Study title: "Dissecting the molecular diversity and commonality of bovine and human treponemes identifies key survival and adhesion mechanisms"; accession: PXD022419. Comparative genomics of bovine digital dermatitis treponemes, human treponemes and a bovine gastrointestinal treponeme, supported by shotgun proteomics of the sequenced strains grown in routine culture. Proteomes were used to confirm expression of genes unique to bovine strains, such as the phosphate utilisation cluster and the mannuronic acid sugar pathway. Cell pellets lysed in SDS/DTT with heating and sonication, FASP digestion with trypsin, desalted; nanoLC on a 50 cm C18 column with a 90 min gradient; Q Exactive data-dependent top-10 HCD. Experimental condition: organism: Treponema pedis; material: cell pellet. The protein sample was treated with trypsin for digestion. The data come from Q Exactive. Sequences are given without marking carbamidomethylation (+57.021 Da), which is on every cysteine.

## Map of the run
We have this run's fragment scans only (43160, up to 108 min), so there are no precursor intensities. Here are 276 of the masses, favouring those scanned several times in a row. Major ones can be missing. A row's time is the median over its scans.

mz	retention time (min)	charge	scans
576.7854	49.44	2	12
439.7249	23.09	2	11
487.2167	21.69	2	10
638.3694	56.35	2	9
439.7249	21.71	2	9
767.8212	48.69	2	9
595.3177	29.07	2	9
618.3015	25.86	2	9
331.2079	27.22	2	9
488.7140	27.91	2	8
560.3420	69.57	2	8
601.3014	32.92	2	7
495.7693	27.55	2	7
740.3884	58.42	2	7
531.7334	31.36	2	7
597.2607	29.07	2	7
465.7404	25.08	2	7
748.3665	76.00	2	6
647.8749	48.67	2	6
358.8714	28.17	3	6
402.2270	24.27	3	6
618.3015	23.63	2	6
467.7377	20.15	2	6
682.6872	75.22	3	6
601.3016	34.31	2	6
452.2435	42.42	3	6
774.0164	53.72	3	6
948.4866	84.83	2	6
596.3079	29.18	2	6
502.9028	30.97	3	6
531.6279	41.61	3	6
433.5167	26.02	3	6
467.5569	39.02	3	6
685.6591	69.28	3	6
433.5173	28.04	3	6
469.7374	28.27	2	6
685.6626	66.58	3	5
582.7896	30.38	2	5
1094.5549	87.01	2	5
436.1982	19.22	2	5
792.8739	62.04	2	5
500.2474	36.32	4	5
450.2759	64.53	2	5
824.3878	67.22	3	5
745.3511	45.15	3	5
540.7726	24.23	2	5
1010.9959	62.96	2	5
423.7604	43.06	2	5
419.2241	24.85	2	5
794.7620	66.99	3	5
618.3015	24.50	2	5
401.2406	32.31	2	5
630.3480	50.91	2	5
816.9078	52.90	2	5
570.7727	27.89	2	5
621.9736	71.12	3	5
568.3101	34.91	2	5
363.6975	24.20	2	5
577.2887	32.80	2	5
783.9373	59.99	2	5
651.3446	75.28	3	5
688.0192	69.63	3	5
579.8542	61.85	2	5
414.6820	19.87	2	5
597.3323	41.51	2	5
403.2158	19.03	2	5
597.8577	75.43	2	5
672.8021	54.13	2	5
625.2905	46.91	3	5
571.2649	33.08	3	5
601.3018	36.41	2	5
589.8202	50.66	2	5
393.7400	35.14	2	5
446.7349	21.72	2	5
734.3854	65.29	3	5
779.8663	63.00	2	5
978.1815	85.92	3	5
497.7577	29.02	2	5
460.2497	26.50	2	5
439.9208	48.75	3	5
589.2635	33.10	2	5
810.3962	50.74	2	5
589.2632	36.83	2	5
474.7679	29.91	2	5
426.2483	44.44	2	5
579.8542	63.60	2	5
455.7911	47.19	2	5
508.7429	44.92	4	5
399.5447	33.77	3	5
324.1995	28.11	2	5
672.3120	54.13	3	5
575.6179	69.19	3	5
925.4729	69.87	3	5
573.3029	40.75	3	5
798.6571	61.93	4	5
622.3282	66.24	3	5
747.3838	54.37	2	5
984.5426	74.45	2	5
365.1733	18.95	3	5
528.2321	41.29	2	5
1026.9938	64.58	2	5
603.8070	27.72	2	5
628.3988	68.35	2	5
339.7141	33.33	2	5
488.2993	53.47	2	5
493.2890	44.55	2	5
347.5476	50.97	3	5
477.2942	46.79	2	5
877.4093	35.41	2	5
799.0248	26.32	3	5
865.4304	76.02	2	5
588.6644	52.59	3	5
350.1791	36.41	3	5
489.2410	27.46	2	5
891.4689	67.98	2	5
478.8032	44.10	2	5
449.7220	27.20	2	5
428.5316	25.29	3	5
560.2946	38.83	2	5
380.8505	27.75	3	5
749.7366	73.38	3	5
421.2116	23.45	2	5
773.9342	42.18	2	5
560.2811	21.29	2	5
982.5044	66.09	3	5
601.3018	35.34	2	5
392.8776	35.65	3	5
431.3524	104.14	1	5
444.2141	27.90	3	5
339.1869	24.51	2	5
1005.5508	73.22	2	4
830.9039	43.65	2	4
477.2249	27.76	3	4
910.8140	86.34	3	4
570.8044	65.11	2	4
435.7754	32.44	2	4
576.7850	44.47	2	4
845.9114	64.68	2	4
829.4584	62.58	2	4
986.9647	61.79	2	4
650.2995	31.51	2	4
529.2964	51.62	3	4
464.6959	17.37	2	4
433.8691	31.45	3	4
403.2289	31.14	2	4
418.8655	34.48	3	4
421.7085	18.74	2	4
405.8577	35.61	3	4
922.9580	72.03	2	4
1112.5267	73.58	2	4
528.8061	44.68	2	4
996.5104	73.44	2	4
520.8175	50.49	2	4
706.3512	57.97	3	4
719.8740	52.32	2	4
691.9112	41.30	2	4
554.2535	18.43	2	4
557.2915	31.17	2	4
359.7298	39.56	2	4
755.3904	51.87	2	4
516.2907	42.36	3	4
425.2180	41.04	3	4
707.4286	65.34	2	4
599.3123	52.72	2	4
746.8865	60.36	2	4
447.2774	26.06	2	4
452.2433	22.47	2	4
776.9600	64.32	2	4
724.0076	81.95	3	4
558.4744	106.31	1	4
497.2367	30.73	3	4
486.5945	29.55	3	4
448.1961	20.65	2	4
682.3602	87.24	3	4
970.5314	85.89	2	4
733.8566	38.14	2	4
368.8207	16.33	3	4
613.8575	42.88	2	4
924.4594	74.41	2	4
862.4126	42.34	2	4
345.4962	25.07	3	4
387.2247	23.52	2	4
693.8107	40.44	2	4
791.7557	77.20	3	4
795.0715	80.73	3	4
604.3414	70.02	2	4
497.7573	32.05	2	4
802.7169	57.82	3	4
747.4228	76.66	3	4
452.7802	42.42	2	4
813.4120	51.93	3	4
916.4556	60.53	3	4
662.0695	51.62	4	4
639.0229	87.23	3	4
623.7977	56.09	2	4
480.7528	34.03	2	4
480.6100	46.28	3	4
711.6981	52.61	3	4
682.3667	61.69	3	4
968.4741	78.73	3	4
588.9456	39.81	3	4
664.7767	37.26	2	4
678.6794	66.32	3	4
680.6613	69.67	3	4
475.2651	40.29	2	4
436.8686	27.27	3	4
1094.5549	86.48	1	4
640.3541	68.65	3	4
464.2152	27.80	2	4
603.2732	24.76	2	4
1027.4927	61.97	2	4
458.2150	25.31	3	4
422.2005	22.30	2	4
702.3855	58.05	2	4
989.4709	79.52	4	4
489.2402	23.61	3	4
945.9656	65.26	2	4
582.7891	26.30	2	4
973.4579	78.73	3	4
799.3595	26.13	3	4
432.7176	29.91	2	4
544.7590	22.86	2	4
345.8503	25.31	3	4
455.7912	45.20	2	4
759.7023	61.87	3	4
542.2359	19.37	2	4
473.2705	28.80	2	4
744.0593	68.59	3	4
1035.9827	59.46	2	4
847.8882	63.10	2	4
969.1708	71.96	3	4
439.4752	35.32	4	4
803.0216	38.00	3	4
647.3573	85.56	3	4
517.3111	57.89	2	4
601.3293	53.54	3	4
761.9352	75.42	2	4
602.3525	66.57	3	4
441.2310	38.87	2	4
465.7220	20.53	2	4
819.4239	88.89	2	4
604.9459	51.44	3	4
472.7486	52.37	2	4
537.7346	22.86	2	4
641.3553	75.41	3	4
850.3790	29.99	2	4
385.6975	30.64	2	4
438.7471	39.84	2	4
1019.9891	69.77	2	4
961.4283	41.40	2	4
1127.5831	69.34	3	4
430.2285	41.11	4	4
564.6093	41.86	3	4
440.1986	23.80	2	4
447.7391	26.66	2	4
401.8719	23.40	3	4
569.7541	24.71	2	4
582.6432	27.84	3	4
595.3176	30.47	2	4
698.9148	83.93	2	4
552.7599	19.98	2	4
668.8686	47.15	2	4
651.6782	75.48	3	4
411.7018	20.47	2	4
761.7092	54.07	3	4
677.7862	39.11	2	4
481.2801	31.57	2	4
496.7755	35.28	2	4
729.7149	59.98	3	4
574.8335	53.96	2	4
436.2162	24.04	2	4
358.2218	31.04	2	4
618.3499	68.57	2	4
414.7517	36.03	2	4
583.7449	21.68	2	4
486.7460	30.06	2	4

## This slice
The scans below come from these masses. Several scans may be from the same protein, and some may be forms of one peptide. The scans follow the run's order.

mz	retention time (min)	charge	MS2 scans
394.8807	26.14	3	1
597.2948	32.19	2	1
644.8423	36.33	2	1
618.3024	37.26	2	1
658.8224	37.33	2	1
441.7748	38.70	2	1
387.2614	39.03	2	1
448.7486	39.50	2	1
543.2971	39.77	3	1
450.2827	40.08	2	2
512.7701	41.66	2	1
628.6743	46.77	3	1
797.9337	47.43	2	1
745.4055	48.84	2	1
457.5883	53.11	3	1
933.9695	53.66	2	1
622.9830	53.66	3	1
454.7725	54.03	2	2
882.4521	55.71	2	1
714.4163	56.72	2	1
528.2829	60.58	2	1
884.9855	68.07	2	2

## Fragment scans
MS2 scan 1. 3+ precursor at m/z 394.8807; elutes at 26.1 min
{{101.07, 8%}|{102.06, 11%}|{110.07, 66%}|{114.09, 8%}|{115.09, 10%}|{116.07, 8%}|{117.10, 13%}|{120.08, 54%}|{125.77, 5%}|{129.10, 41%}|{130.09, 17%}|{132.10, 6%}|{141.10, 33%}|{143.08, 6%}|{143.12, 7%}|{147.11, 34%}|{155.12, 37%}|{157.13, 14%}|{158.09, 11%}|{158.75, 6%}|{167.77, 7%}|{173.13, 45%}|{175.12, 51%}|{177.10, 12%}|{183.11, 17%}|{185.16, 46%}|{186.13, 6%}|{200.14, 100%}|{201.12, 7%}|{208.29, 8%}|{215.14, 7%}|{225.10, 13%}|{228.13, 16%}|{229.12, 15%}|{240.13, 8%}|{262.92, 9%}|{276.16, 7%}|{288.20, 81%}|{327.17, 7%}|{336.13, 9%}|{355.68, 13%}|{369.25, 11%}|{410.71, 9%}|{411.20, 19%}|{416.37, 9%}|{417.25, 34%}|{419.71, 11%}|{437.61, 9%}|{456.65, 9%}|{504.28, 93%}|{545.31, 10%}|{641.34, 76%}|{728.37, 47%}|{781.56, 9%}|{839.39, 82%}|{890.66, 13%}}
Peptide: NIVQSHSELR (0.99)
Protein: Flagellar Assembly Protein A N-terminal region domain-containing protein (TPE_0147, S5ZXB0, Treponema pedis)
Marked peaks:
Q immonium 101.07
E immonium 102.06
H immonium 110.07
y1-NH3 158.09
y1 175.12
a2 200.14
SH internal 225.10
b2 228.13
y2 288.20
y6-H2O^2 355.68
y3 417.25
y7-H2O^2 419.71
y4 504.28
y5 641.34
y6 728.37

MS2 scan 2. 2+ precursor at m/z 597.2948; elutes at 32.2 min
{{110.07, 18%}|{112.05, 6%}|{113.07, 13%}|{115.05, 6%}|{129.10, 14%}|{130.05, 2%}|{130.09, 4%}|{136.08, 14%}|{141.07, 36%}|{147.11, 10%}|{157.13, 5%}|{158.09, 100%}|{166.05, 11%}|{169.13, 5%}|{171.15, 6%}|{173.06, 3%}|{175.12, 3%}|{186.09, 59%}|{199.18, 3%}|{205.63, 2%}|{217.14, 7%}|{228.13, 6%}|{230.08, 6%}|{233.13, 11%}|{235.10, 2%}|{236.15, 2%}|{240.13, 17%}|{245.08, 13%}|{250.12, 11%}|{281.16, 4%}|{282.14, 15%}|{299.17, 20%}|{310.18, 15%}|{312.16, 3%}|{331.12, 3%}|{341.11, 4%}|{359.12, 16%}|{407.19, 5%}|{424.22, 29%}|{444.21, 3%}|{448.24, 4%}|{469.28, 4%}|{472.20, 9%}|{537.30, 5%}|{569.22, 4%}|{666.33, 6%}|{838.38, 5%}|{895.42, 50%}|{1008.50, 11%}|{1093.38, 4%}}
Peptide: NALGGDEINYK (0.99)
Protein: Uncharacterized protein (TPE_2660, S5ZR32, Treponema pedis)
Marked peaks:
GG internal 115.05
y1-H2O 129.10
y1-NH3 130.09
Y immonium 136.08
y1 147.11
a2 158.09
GD internal 173.06
b2 186.09
IN internal 228.13
GGD internal 230.08
DE internal 245.08
b3-H2O 281.16
b3-NH3 282.14
b3 299.17
y2 310.18
GGDE internal 359.12
y3-NH3 407.19
y3 424.22
DEIN internal 472.20
y4 537.30
y8 895.42
y9 1008.50

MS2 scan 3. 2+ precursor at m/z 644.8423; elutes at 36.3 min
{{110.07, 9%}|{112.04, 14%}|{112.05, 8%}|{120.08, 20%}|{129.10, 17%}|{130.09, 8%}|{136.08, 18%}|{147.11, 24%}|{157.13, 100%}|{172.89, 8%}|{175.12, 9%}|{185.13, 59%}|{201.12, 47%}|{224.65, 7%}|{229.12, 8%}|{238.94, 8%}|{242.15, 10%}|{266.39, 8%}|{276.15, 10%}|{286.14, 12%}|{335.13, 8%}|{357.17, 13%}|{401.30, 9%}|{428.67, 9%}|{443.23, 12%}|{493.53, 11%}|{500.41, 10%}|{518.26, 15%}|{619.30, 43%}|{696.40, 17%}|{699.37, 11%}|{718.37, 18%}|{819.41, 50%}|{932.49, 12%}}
Peptide: ALGDLTVTGNAEK (0.99)
Protein: Flagellar Assembly Protein A N-terminal region domain-containing protein (TPE_0147, S5ZXB0, Treponema pedis)
Marked peaks:
y1-H2O 129.10
y1-NH3 130.09
y1 147.11
a2 157.13
b2 185.13
TV internal 201.12
DL internal 229.12
b3 242.15
y2 276.15
LGD internal 286.14
b4 357.17
y4-H2O 443.23
y5 518.26
y6 619.30
y7 718.37
y8 819.41

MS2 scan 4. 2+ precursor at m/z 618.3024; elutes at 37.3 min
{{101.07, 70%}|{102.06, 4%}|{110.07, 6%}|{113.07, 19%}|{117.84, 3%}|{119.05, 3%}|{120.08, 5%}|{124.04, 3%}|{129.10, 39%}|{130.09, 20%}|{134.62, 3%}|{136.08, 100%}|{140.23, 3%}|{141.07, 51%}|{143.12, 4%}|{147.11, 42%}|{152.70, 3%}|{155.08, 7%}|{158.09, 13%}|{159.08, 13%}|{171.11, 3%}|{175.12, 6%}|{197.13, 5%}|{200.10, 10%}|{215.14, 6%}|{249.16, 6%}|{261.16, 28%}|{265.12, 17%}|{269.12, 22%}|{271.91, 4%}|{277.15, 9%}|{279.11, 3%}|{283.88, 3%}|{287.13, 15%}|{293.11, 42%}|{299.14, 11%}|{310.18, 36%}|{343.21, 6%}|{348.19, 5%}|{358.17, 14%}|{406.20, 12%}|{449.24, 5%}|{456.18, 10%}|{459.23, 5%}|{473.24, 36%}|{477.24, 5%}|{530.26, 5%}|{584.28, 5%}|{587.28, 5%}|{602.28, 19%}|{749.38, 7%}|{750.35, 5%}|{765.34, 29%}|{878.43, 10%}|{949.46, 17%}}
Peptide: GTQALYEYYK (0.99)
Protein: NAD(P)-dependent oxidoreductase (ykwC, A0A0B7GUF0, Treponema phagedenis)
Marked peaks:
Q immonium 101.07
E immonium 102.06
y1-H2O 129.10
y1-NH3 130.09
Y immonium 136.08
b2-H2O 141.07
y1 147.11
b2 159.08
QA internal 200.10
LY-CO internal 249.16
YE-CO internal 265.12
b3-H2O 269.12
LY internal 277.15
b3 287.13
YE internal 293.11
y2 310.18
ALY internal 348.19
b4 358.17
LYE internal 406.20
YEY internal 456.18
y3 473.24
ALYE internal 477.24
y8-H2O^2 530.26
y4 602.28
y5 765.34
y6 878.43
y7 949.46

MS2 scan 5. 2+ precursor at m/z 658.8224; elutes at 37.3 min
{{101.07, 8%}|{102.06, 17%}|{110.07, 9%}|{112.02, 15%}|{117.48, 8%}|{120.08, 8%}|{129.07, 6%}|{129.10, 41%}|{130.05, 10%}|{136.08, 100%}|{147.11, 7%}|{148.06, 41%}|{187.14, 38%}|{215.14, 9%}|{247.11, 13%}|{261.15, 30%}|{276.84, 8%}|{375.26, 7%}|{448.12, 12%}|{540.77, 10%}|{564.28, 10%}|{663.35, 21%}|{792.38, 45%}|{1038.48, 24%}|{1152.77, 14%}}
Peptide: KSQGYVEYTIE (0.99)
Protein: Uncharacterized protein (TPE_2660, S5ZR32, Treponema pedis)
Marked peaks:
Q immonium 101.07
E immonium 102.06
y1-H2O 130.05
Y immonium 136.08
y1 148.06
TI-CO internal 187.14
TI internal 215.14
y2 261.15
b5 564.28
b6 663.35
b7 792.38
b9-H2O 1038.48

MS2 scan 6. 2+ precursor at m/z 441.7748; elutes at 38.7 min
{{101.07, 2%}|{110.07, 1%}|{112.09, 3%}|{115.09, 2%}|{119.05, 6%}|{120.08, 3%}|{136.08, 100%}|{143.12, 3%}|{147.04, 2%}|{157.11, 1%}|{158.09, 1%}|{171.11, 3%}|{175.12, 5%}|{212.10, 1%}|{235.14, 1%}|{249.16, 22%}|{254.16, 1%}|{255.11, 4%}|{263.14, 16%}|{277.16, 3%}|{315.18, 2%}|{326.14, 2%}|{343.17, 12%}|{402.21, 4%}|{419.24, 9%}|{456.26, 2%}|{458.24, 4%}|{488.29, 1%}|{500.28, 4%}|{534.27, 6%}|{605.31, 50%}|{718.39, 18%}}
Peptide: AVVIPLDR (0.90)
Protein: Cell division protein FtsA (sA, S6A1D9, Treponema pedis)
Marked peaks:
R-NH3 immonium 112.09
a2 143.12
y1-H2O 157.11
y1-NH3 158.09
b2 171.11
y1 175.12
y4 500.28
Probable second peptide in the scan: YLADRPF (2+), giving y2 263.14, b2 277.16, y3 419.24, y4 534.27, y5 605.31, y6 718.39

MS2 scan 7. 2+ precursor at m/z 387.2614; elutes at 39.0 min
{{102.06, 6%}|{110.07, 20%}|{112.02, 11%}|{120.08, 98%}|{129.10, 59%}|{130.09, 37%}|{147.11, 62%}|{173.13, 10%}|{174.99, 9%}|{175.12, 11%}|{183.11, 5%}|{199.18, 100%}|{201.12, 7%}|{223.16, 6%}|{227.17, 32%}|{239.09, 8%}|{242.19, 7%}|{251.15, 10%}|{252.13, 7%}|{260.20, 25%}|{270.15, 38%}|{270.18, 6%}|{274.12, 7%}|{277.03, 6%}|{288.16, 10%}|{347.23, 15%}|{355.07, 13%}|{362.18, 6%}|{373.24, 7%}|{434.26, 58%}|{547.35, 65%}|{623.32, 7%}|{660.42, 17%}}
Peptide: LLISSLK (0.98)
Protein: Flagellar Assembly Protein A N-terminal region domain-containing protein (TPE_0147, S5ZXB0, Treponema pedis)
Marked peaks:
y1-H2O 129.10
y1-NH3 130.09
y1 147.11
IS-CO internal 173.13
IS-H2O internal 183.11
a2 199.18
IS internal 201.12
b2 227.17
y2-H2O 242.19
y2 260.20
ISS-H2O internal 270.15
ISS internal 288.16
y3 347.23
y4 434.26
y5 547.35

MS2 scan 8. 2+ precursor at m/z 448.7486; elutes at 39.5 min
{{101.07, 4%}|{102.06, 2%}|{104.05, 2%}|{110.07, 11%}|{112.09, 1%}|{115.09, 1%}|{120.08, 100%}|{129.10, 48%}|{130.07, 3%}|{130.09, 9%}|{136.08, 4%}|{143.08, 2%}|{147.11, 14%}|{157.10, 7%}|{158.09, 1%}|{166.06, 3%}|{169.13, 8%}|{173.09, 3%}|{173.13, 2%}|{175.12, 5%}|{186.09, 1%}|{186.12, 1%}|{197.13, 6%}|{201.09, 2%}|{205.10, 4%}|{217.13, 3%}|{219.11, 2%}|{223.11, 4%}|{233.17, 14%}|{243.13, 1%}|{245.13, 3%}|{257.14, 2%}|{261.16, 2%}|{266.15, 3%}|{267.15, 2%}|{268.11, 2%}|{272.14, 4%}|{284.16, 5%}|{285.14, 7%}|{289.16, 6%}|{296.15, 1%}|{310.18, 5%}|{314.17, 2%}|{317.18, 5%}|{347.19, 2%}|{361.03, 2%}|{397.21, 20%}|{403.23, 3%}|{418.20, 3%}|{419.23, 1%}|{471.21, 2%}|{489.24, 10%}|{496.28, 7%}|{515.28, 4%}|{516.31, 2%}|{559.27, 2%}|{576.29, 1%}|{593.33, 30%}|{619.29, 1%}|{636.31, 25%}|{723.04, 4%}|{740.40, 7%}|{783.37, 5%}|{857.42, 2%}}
Peptide: GVFPVSYK (0.99)
Protein: Cell division protein FtsA (sA, S6A1D9, Treponema pedis)
Marked peaks:
F immonium 120.08
a2 129.10
y1-NH3 130.09
Y immonium 136.08
y1 147.11
b2 157.10
PV-CO internal 169.13
PV internal 197.13
FP-CO internal 217.13
FP internal 245.13
PVS-H2O internal 266.15
PVS internal 284.16
y2 310.18
y3 397.21
y4 496.28
y5 593.33
y6 740.40

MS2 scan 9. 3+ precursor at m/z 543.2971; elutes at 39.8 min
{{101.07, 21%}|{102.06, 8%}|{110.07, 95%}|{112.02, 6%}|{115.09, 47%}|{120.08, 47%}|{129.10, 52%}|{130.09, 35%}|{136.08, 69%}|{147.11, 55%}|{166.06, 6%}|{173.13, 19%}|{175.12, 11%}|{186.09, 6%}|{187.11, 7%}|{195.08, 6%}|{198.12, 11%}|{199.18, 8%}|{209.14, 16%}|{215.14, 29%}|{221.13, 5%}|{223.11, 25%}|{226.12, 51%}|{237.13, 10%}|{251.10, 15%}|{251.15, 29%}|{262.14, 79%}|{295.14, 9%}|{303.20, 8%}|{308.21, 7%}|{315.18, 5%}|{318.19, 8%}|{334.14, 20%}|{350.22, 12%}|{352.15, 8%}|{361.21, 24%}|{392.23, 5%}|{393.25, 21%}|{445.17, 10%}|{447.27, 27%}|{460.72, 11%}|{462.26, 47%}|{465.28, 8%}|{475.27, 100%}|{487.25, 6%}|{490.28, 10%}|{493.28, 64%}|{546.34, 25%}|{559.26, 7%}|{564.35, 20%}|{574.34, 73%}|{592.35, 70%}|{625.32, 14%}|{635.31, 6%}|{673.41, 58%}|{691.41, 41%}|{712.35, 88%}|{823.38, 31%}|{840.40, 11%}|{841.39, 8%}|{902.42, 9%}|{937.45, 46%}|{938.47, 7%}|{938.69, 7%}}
Peptide: EIIHVVPQSYTVDK (0.99)
Protein: Cell division protein FtsA (sA, S6A1D9, Treponema pedis)
Marked peaks:
Q immonium 101.07
a1 102.06
H immonium 110.07
y1-H2O 129.10
y1-NH3 130.09
Y immonium 136.08
y1 147.11
PQ-CO internal 198.12
HV-CO internal 209.14
a2 215.14
SY-CO internal 223.11
PQ internal 226.12
HV internal 237.13
SY internal 251.10
IH internal 251.15
y2 262.14
SYT-H2O internal 334.14
IHV internal 350.22
SYT internal 352.15
y3 361.21
y8-NH3^2 460.72
y4 462.26
a4 465.28
b4-H2O 475.27
b4 493.28
a5 564.35
b5-H2O 574.34
b5 592.35
y5 625.32
b6-H2O 673.41
b6 691.41
y6 712.35
y7-NH3 823.38
y7 840.40
y8 937.45

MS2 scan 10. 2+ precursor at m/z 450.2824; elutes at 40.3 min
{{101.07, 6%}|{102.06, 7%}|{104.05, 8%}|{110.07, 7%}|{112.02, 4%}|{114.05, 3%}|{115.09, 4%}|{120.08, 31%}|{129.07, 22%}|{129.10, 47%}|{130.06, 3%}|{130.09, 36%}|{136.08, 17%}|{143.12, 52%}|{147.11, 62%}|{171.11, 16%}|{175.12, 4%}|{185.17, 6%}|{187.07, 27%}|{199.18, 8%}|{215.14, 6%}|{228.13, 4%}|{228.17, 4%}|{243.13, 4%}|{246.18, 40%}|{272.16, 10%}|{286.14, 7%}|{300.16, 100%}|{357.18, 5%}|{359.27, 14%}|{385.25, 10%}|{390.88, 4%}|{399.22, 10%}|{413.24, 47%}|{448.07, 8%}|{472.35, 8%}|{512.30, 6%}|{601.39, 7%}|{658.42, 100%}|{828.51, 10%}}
Peptide: AGIGEIIVK (0.99)
Protein: Uncharacterized protein (TPE_2660, S5ZR32, Treponema pedis)
Marked peaks:
a2 101.07
E immonium 102.06
b2 129.07
y1-H2O 129.10
y1-NH3 130.09
y1 147.11
GIG internal 228.13
y2-H2O 228.17
y2 246.18
IGE internal 300.16
GIGE internal 357.18
y3 359.27
IGEI internal 413.24
y4 472.35
y5 601.39
y6 658.42
y8 828.51

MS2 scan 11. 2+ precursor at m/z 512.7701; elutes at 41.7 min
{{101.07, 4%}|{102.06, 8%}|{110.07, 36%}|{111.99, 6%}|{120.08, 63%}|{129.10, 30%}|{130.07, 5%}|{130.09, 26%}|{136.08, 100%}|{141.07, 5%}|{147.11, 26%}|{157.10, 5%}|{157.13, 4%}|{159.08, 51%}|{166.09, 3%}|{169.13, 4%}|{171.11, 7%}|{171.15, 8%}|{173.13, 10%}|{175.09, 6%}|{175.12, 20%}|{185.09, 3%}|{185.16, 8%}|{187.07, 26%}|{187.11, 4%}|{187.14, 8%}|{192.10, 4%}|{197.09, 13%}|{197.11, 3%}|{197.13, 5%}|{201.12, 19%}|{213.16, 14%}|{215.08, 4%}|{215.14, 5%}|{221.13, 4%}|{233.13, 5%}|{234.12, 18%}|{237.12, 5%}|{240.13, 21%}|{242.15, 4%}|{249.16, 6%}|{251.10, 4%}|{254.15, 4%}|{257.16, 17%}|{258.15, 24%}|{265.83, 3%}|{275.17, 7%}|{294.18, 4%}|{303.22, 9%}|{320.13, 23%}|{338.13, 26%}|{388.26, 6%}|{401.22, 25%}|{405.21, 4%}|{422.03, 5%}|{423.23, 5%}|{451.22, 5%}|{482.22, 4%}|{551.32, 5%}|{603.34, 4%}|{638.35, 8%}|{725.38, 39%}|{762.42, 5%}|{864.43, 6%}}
Peptide: DAISSYLQK (0.99)
Protein: Flagellar Assembly Protein A N-terminal region domain-containing protein (TPE_0147, S5ZXB0, Treponema pedis)
Marked peaks:
Q immonium 101.07
y1-H2O 129.10
y1-NH3 130.09
Y immonium 136.08
y1 147.11
a2 159.08
b2 187.07
y2-H2O 257.16
y2-NH3 258.15
y2 275.17
SSY-H2O internal 320.13
SSY internal 338.13
y3 388.26
YLQ internal 405.21
ISSY internal 451.22
y4 551.32
y5 638.35
y6 725.38

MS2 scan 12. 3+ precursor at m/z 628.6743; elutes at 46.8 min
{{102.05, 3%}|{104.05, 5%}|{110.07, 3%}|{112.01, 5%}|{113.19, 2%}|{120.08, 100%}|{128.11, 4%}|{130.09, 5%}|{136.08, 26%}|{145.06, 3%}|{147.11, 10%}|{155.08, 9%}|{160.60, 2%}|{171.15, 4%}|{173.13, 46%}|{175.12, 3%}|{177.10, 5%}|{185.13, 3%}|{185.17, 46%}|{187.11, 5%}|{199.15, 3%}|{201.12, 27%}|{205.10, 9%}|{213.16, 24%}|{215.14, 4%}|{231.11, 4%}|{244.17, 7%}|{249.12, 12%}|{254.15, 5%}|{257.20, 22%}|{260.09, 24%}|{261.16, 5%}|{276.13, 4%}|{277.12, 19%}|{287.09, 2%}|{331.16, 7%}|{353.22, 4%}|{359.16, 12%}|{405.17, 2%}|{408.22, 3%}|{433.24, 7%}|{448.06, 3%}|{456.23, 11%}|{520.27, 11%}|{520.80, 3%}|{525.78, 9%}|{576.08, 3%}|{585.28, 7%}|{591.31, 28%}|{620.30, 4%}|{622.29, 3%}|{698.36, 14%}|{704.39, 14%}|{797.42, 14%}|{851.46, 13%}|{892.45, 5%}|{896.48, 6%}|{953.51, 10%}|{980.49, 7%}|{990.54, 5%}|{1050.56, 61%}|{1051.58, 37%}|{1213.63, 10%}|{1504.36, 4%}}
Peptide: IVVSGDVYPGVVLESHGR with an M+1 precursor (0.99)
Protein: Flagellar Assembly Protein A N-terminal region domain-containing protein (TPE_0147, S5ZXB0, Treponema pedis)
Marked peaks:
E immonium 102.05
H immonium 110.07
Y immonium 136.08
y1 175.12
a2 185.17
b2 213.16
PGV internal 254.15
SGD internal 260.09
PGVV internal 353.22
VSGD internal 359.16
y4 456.23
y10^2 525.78
y5 585.28
y6 698.36
y7 797.42
y8 896.48
y9 953.51
y10 1050.56
y11 1213.63

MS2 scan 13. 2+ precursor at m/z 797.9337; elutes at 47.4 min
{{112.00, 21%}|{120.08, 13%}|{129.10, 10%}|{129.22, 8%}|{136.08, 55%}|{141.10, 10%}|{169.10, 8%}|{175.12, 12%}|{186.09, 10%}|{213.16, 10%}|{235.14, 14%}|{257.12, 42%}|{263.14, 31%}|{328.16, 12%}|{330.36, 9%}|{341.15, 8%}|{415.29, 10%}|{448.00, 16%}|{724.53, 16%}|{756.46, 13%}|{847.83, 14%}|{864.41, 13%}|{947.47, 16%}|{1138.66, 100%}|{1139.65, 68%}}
Peptide: AANAEPAVDLQIINR (0.90)
Protein: Flagellar Assembly Protein A N-terminal region domain-containing protein (TPE_0147, S5ZXB0, Treponema pedis)
Marked peaks:
y1 175.12
b3 257.12
b4 328.16
y6 756.46
y10 1138.66

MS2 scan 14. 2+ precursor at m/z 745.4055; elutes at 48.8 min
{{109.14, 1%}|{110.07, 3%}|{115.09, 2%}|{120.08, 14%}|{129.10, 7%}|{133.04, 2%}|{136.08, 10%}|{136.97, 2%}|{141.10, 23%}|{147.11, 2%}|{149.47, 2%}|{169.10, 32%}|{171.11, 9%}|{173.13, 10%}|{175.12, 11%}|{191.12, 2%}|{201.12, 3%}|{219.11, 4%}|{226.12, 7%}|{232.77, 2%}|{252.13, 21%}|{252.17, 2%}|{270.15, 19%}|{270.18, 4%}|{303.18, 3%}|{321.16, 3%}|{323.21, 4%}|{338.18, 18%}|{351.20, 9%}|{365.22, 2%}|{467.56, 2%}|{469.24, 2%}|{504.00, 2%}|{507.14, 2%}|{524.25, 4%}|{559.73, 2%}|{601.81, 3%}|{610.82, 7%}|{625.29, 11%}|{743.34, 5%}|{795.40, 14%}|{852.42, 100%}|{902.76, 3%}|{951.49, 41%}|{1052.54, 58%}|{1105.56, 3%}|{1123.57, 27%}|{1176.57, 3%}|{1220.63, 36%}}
Peptide: LGVPATVGGLTGEYR (0.99)
Protein: Cell division protein FtsA (sA, S6A1D9, Treponema pedis)
Marked peaks:
Y immonium 136.08
PA-CO internal 141.10
PA internal 169.10
b2 171.11
TV-CO internal 173.13
y1 175.12
TV internal 201.12
PAT-H2O internal 252.13
b3-H2O 252.17
PAT internal 270.15
b3 270.18
y2-NH3 321.16
y2 338.18
y4 524.25
y12-H2O^2 601.81
y12^2 610.82
y5 625.29
y7 795.40
y8 852.42
y9 951.49
y10 1052.54
y11-H2O 1105.56
y11 1123.57
y12 1220.63

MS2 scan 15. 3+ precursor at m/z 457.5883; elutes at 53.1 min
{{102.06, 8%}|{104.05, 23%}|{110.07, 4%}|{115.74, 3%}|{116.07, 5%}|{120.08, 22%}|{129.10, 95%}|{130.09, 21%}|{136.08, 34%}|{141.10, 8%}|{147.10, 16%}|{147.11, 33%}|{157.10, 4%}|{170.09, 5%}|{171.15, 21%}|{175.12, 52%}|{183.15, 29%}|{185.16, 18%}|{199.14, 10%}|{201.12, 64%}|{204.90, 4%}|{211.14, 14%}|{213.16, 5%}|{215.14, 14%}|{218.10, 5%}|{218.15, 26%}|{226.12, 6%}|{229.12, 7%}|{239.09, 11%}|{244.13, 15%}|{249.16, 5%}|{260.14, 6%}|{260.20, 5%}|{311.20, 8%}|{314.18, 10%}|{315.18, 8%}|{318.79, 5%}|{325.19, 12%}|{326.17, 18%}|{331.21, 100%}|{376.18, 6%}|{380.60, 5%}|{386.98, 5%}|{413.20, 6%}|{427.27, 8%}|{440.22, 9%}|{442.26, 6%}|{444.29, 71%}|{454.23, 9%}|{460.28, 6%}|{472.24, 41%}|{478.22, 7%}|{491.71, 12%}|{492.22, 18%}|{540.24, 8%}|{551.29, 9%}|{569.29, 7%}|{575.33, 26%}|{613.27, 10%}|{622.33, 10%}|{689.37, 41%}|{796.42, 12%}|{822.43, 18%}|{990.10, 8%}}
Peptide: DIKDPLNMIGVR (0.99)
Protein: Cell division protein FtsA (sA, S6A1D9, Treponema pedis)
Marked peaks:
M immonium 104.05
GV-CO internal 129.10
GV internal 157.10
y1 175.12
PL-CO internal 183.15
a2 201.12
PL internal 211.14
b2 229.12
KD internal 244.13
y3-NH3 314.18
PLN internal 325.19
DPL internal 326.17
y3 331.21
y4-NH3 427.27
DPLN internal 440.22
y4 444.29
b4-H2O 454.23
b4 472.24
b5-H2O 551.29
b5 569.29
y5 575.33
y6 689.37
b7 796.42

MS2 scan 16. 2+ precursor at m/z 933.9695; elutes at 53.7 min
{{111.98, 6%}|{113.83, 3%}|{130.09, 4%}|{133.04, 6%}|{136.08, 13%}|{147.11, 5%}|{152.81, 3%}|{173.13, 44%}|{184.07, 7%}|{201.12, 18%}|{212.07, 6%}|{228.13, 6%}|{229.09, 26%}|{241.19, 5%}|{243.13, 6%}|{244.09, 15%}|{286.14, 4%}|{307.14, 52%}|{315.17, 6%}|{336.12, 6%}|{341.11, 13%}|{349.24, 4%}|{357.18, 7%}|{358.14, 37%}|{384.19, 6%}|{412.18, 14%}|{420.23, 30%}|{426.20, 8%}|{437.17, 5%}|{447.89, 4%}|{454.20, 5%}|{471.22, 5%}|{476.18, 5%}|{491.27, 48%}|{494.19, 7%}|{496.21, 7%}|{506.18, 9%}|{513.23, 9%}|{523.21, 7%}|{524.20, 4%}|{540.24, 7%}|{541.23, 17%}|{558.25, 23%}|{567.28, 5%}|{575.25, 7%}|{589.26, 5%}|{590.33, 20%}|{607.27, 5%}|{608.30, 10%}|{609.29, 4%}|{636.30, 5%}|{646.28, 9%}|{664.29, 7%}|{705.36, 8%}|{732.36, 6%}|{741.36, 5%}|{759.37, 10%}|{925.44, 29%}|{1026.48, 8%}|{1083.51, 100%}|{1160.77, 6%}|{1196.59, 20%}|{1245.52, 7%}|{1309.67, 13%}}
Peptide: SLNNELIGTGYDVALCK (0.99)
Protein: Uncharacterized protein (TPE_2660, S5ZR32, Treponema pedis)
Marked peaks:
y1-NH3 130.09
C(cam) immonium 133.04
Y immonium 136.08
y1 147.11
a2 173.13
b2 201.12
LN internal 228.13
NN internal 229.09
EL internal 243.13
NE internal 244.09
DVA internal 286.14
y2 307.14
b3 315.17
GYD internal 336.12
NEL internal 357.18
NNE internal 358.14
b4-NH3 412.18
y3 420.23
TGYD internal 437.17
LNNE internal 471.22
y4 491.27
b5-H2O 540.24
b5-NH3 541.23
b5 558.25
y5 590.33
y6 705.36
y8 925.44
y9 1026.48
y10 1083.51
y11 1196.59
y12 1309.67

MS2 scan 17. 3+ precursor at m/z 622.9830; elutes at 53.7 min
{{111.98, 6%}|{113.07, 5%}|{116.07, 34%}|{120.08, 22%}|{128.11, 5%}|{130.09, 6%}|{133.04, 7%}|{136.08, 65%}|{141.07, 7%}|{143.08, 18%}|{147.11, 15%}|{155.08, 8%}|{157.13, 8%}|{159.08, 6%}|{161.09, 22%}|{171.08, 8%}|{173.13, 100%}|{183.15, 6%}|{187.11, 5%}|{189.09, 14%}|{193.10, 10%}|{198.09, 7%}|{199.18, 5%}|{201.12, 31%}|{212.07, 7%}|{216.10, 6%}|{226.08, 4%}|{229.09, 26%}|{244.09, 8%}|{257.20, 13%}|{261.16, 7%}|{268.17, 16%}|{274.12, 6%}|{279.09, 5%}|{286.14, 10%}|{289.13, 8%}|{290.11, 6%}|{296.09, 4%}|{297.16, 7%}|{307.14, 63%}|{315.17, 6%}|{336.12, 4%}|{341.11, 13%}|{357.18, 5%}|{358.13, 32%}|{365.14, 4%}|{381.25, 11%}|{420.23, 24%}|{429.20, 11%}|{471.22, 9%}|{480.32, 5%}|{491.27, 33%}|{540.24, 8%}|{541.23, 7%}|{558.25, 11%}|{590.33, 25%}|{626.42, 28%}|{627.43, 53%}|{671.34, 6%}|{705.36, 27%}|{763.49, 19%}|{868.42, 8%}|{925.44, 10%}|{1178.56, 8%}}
Same neutral mass as scan 16, in a different charge state and at about the same time. Shared peaks include scan 16's b5, y1, y2, y3, y4, y5, y6 and y8.
Peptide: SLNNELIGTGYDVALCK (0.99)
Protein: Uncharacterized protein (TPE_2660, S5ZR32, Treponema pedis)
Marked peaks:
y1-NH3 130.09
C(cam) immonium 133.04
Y immonium 136.08
GT-H2O internal 141.07
y1 147.11
GT internal 159.08
a2 173.13
GTG-H2O internal 198.09
b2 201.12
GTG internal 216.10
NE-H2O internal 226.08
NN internal 229.09
NE internal 244.09
LC internal 274.12
DVA internal 286.14
y2-H2O 289.13
y2-NH3 290.11
b3-H2O 297.16
y2 307.14
b3 315.17
GYD internal 336.12
NEL internal 357.18
NNE internal 358.13
y3 420.23
LNNE internal 471.22
y4 491.27
b5-H2O 540.24
b5-NH3 541.23
b5 558.25
y5 590.33
b6 671.34
y6 705.36
y7 868.42
y8 925.44

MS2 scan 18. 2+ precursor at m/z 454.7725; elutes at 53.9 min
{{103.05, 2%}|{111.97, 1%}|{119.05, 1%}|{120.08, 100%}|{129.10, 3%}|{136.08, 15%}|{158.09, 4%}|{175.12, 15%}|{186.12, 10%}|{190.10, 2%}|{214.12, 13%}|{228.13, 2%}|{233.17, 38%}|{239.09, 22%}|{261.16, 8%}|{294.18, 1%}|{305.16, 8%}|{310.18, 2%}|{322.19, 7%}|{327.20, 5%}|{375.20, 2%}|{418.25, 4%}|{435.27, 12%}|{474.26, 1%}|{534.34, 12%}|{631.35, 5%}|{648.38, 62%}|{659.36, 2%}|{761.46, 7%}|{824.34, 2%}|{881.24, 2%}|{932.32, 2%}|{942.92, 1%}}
Peptide: FINVLFR (0.99)
Protein: Uncharacterized protein (TPE_2660, S5ZR32, Treponema pedis)
Marked peaks:
F immonium 120.08
y1-NH3 158.09
y1 175.12
NV-CO internal 186.12
NV internal 214.12
IN internal 228.13
a2 233.17
b2 261.16
y2-NH3 305.16
y2 322.19
INV internal 327.20
b3 375.20
y3-NH3 418.25
y3 435.27
b4 474.26
y4 534.34
y5-NH3 631.35
y5 648.38
y6 761.46

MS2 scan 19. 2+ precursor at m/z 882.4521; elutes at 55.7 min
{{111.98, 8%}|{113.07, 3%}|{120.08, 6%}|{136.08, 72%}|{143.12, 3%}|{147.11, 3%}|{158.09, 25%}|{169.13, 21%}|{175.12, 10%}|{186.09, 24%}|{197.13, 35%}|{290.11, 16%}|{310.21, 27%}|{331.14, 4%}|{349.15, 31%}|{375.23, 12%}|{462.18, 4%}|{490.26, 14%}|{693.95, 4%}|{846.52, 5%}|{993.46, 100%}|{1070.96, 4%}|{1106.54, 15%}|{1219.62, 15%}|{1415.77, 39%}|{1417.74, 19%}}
Peptide: NAYPVLLPQYDDSIR (0.99)
Protein: Flagellar Assembly Protein A N-terminal region domain-containing protein (TPE_0147, S5ZXB0, Treponema pedis)
Marked peaks:
Y immonium 136.08
a2 158.09
PV-CO internal 169.13
y1 175.12
b2 186.09
PV internal 197.13
PVL internal 310.21
b3-H2O 331.14
b3 349.15
y3 375.23
y4 490.26
y8 993.46
y9 1106.54
y10 1219.62

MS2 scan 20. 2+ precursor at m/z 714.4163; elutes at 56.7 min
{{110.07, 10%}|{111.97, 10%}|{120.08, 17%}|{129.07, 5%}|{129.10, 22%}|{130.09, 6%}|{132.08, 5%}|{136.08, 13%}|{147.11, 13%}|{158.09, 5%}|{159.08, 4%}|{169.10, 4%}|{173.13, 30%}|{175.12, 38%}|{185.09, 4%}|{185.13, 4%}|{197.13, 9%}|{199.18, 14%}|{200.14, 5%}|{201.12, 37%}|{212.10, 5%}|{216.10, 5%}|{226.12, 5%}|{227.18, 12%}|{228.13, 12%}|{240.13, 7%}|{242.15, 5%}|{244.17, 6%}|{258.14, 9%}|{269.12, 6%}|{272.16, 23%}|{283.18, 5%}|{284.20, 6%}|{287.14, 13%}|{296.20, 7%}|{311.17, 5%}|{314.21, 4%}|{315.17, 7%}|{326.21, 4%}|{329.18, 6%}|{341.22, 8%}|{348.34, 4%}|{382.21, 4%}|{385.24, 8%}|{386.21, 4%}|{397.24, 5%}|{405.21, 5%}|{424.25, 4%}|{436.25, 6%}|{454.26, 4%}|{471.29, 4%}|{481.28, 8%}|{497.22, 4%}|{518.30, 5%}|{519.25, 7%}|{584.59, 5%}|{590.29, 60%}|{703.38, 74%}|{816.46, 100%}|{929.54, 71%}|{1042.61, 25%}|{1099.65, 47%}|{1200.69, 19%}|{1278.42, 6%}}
Peptide: AGVTGLLLIANTER (0.99)
Protein: Flagellar Assembly Protein A N-terminal region domain-containing protein (TPE_0147, S5ZXB0, Treponema pedis)
Marked peaks:
b2 129.07
y1-NH3 158.09
TG internal 159.08
VT-CO internal 173.13
y1 175.12
IA internal 185.13
LL-CO internal 199.18
a3 200.14
VT internal 201.12
NT internal 216.10
LL internal 227.18
b3 228.13
GVT-H2O internal 240.13
GVT internal 258.14
TGL internal 272.16
GLL internal 284.20
y2-NH3 287.14
b4-H2O 311.17
GVTG internal 315.17
b4 329.18
TGLL internal 385.24
b5 386.21
y3 405.21
b6-H2O 481.28
y4 519.25
y5 590.29
y6 703.38
y7 816.46
y8 929.54
y9 1042.61
y10 1099.65
y11 1200.69

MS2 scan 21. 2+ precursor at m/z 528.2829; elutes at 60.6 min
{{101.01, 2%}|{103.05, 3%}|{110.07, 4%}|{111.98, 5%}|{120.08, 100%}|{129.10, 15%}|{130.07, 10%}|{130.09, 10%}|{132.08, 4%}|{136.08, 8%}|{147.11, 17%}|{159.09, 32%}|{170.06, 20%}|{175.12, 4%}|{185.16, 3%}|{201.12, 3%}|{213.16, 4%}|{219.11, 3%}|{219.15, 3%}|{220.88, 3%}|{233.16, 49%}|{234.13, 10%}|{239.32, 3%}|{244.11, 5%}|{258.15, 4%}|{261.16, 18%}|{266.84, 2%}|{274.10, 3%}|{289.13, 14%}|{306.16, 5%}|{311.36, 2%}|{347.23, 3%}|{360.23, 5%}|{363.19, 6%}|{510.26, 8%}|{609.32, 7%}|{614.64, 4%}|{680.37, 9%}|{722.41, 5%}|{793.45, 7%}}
Peptide: WFLVFSEK (0.90)
Protein: Flagellar Assembly Protein A N-terminal region domain-containing protein (TPE_0147, S5ZXB0, Treponema pedis)
Marked peaks:
F immonium 120.08
y1-H2O 129.10
y1-NH3 130.09
y1 147.11
W immonium 159.09
LV-CO internal 185.16
LV internal 213.16
FL-CO internal 233.16
y2-H2O 258.15
FL internal 261.16
a2 306.16
y3 363.19
y4 510.26
y5 609.32
y6 722.41

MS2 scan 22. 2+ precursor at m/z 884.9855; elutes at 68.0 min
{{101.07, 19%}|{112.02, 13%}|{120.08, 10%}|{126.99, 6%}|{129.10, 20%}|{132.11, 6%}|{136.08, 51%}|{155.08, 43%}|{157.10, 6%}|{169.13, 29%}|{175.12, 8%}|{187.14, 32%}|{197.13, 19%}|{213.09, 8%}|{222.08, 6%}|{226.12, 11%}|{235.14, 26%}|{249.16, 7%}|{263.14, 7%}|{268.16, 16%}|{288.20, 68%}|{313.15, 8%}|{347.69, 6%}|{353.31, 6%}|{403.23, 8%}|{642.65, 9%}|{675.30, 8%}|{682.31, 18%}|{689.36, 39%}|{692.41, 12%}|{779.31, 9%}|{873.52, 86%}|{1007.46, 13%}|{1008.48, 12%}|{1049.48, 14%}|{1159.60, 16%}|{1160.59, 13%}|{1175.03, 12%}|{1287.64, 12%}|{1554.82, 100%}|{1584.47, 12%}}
Peptide: TIPGLQGNDPFLLDLR (0.90)
Protein: Flagellar Assembly Protein A N-terminal region domain-containing protein (TPE_0147, S5ZXB0, Treponema pedis)
Marked peaks:
Q immonium 101.07
F immonium 120.08
PG internal 155.08
y1 175.12
a2 187.14
b2-H2O 197.13
DP internal 213.09
IPG internal 268.16
y2 288.20
y3 403.23
y7 873.52
y10 1159.60
y14 1554.82

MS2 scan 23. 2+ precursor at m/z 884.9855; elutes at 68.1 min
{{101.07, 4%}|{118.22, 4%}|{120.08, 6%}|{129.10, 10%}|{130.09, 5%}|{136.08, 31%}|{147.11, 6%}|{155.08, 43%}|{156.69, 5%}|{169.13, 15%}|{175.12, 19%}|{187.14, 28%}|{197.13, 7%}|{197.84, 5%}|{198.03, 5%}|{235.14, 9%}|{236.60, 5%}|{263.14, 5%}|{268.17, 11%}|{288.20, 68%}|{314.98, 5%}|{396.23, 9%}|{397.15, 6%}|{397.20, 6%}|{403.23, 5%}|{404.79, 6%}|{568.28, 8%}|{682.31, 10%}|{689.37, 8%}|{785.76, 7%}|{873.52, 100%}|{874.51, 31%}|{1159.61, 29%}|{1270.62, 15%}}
The same precursor as scan 22 and at about the same time. Recurring here: scan 22's y1, y2, y3, y7 and y10.
Peptide: TIPGLQGNDPFLLDLR (0.90)
Protein: Flagellar Assembly Protein A N-terminal region domain-containing protein (TPE_0147, S5ZXB0, Treponema pedis)
Marked peaks:
Q immonium 101.07
F immonium 120.08
PG internal 155.08
y1 175.12
a2 187.14
b2-H2O 197.13
IPG internal 268.17
y2 288.20
PGLQ internal 396.23
y3 403.23
y7 873.52
y10 1159.61

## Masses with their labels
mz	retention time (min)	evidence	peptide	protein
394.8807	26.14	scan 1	NIVQSHSELR	Flagellar Assembly Protein A N-terminal region domain-containing protein (S5ZXB0)
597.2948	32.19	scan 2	NALGGDEINYK	Uncharacterized protein (S5ZR32)
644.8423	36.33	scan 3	ALGDLTVTGNAEK	Flagellar Assembly Protein A N-terminal region domain-containing protein (S5ZXB0)
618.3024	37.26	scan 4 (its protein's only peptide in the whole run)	GTQALYEYYK	ykwC (rests on one peptide)
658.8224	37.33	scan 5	KSQGYVEYTIE	Uncharacterized protein (S5ZR32)
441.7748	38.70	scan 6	AVVIPLDR	Cell division protein FtsA (S6A1D9)
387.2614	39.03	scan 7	LLISSLK	Flagellar Assembly Protein A N-terminal region domain-containing protein (S5ZXB0)
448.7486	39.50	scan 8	GVFPVSYK	Cell division protein FtsA (S6A1D9)
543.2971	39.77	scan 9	EIIHVVPQSYTVDK	Cell division protein FtsA (S6A1D9)
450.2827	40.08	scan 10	AGIGEIIVK	Uncharacterized protein (S5ZR32)
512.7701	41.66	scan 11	DAISSYLQK	Flagellar Assembly Protein A N-terminal region domain-containing protein (S5ZXB0)
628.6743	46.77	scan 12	IVVSGDVYPGVVLESHGR with an M+1 precursor	Flagellar Assembly Protein A N-terminal region domain-containing protein (S5ZXB0)
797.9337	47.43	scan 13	AANAEPAVDLQIINR	Flagellar Assembly Protein A N-terminal region domain-containing protein (S5ZXB0)
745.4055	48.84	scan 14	LGVPATVGGLTGEYR	Cell division protein FtsA (S6A1D9)
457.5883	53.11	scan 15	DIKDPLNMIGVR	Cell division protein FtsA (S6A1D9)
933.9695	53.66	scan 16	SLNNELIGTGYDVALCK	Uncharacterized protein (S5ZR32)
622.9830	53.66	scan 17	SLNNELIGTGYDVALCK	Uncharacterized protein (S5ZR32)
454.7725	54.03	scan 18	FINVLFR	Uncharacterized protein (S5ZR32)
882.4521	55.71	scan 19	NAYPVLLPQYDDSIR	Flagellar Assembly Protein A N-terminal region domain-containing protein (S5ZXB0)
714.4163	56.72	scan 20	AGVTGLLLIANTER	Flagellar Assembly Protein A N-terminal region domain-containing protein (S5ZXB0)
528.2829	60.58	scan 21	WFLVFSEK	Flagellar Assembly Protein A N-terminal region domain-containing protein (S5ZXB0)
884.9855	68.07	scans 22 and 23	TIPGLQGNDPFLLDLR	Flagellar Assembly Protein A N-terminal region domain-containing protein (S5ZXB0)

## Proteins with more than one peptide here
- Scans 1, 3, 7, 11, 12, 13, 19, 20, 21, 22 and 23: 10 peptides of Flagellar Assembly Protein A N-terminal region domain-containing protein (TPE_0147, S5ZXB0, Treponema pedis). These scans cover residues 17-24, 54-62, 101-115, 237-276, 415-429, 454-460, 493-505 and 680-697 of its 727 residues.
- Scans 2, 5, 10, 16, 17 and 18: 5 peptides of Uncharacterized protein (TPE_2660, S5ZR32, Treponema pedis). These scans cover residues 7-13, 57-84 and 91-110 of its 110 residues.
- Scans 6, 8, 9, 14 and 15: 5 peptides of Cell division protein FtsA (sA, S6A1D9, Treponema pedis). These scans cover residues 91-98, 124-145, 148-159 and 358-372 of its 419 residues.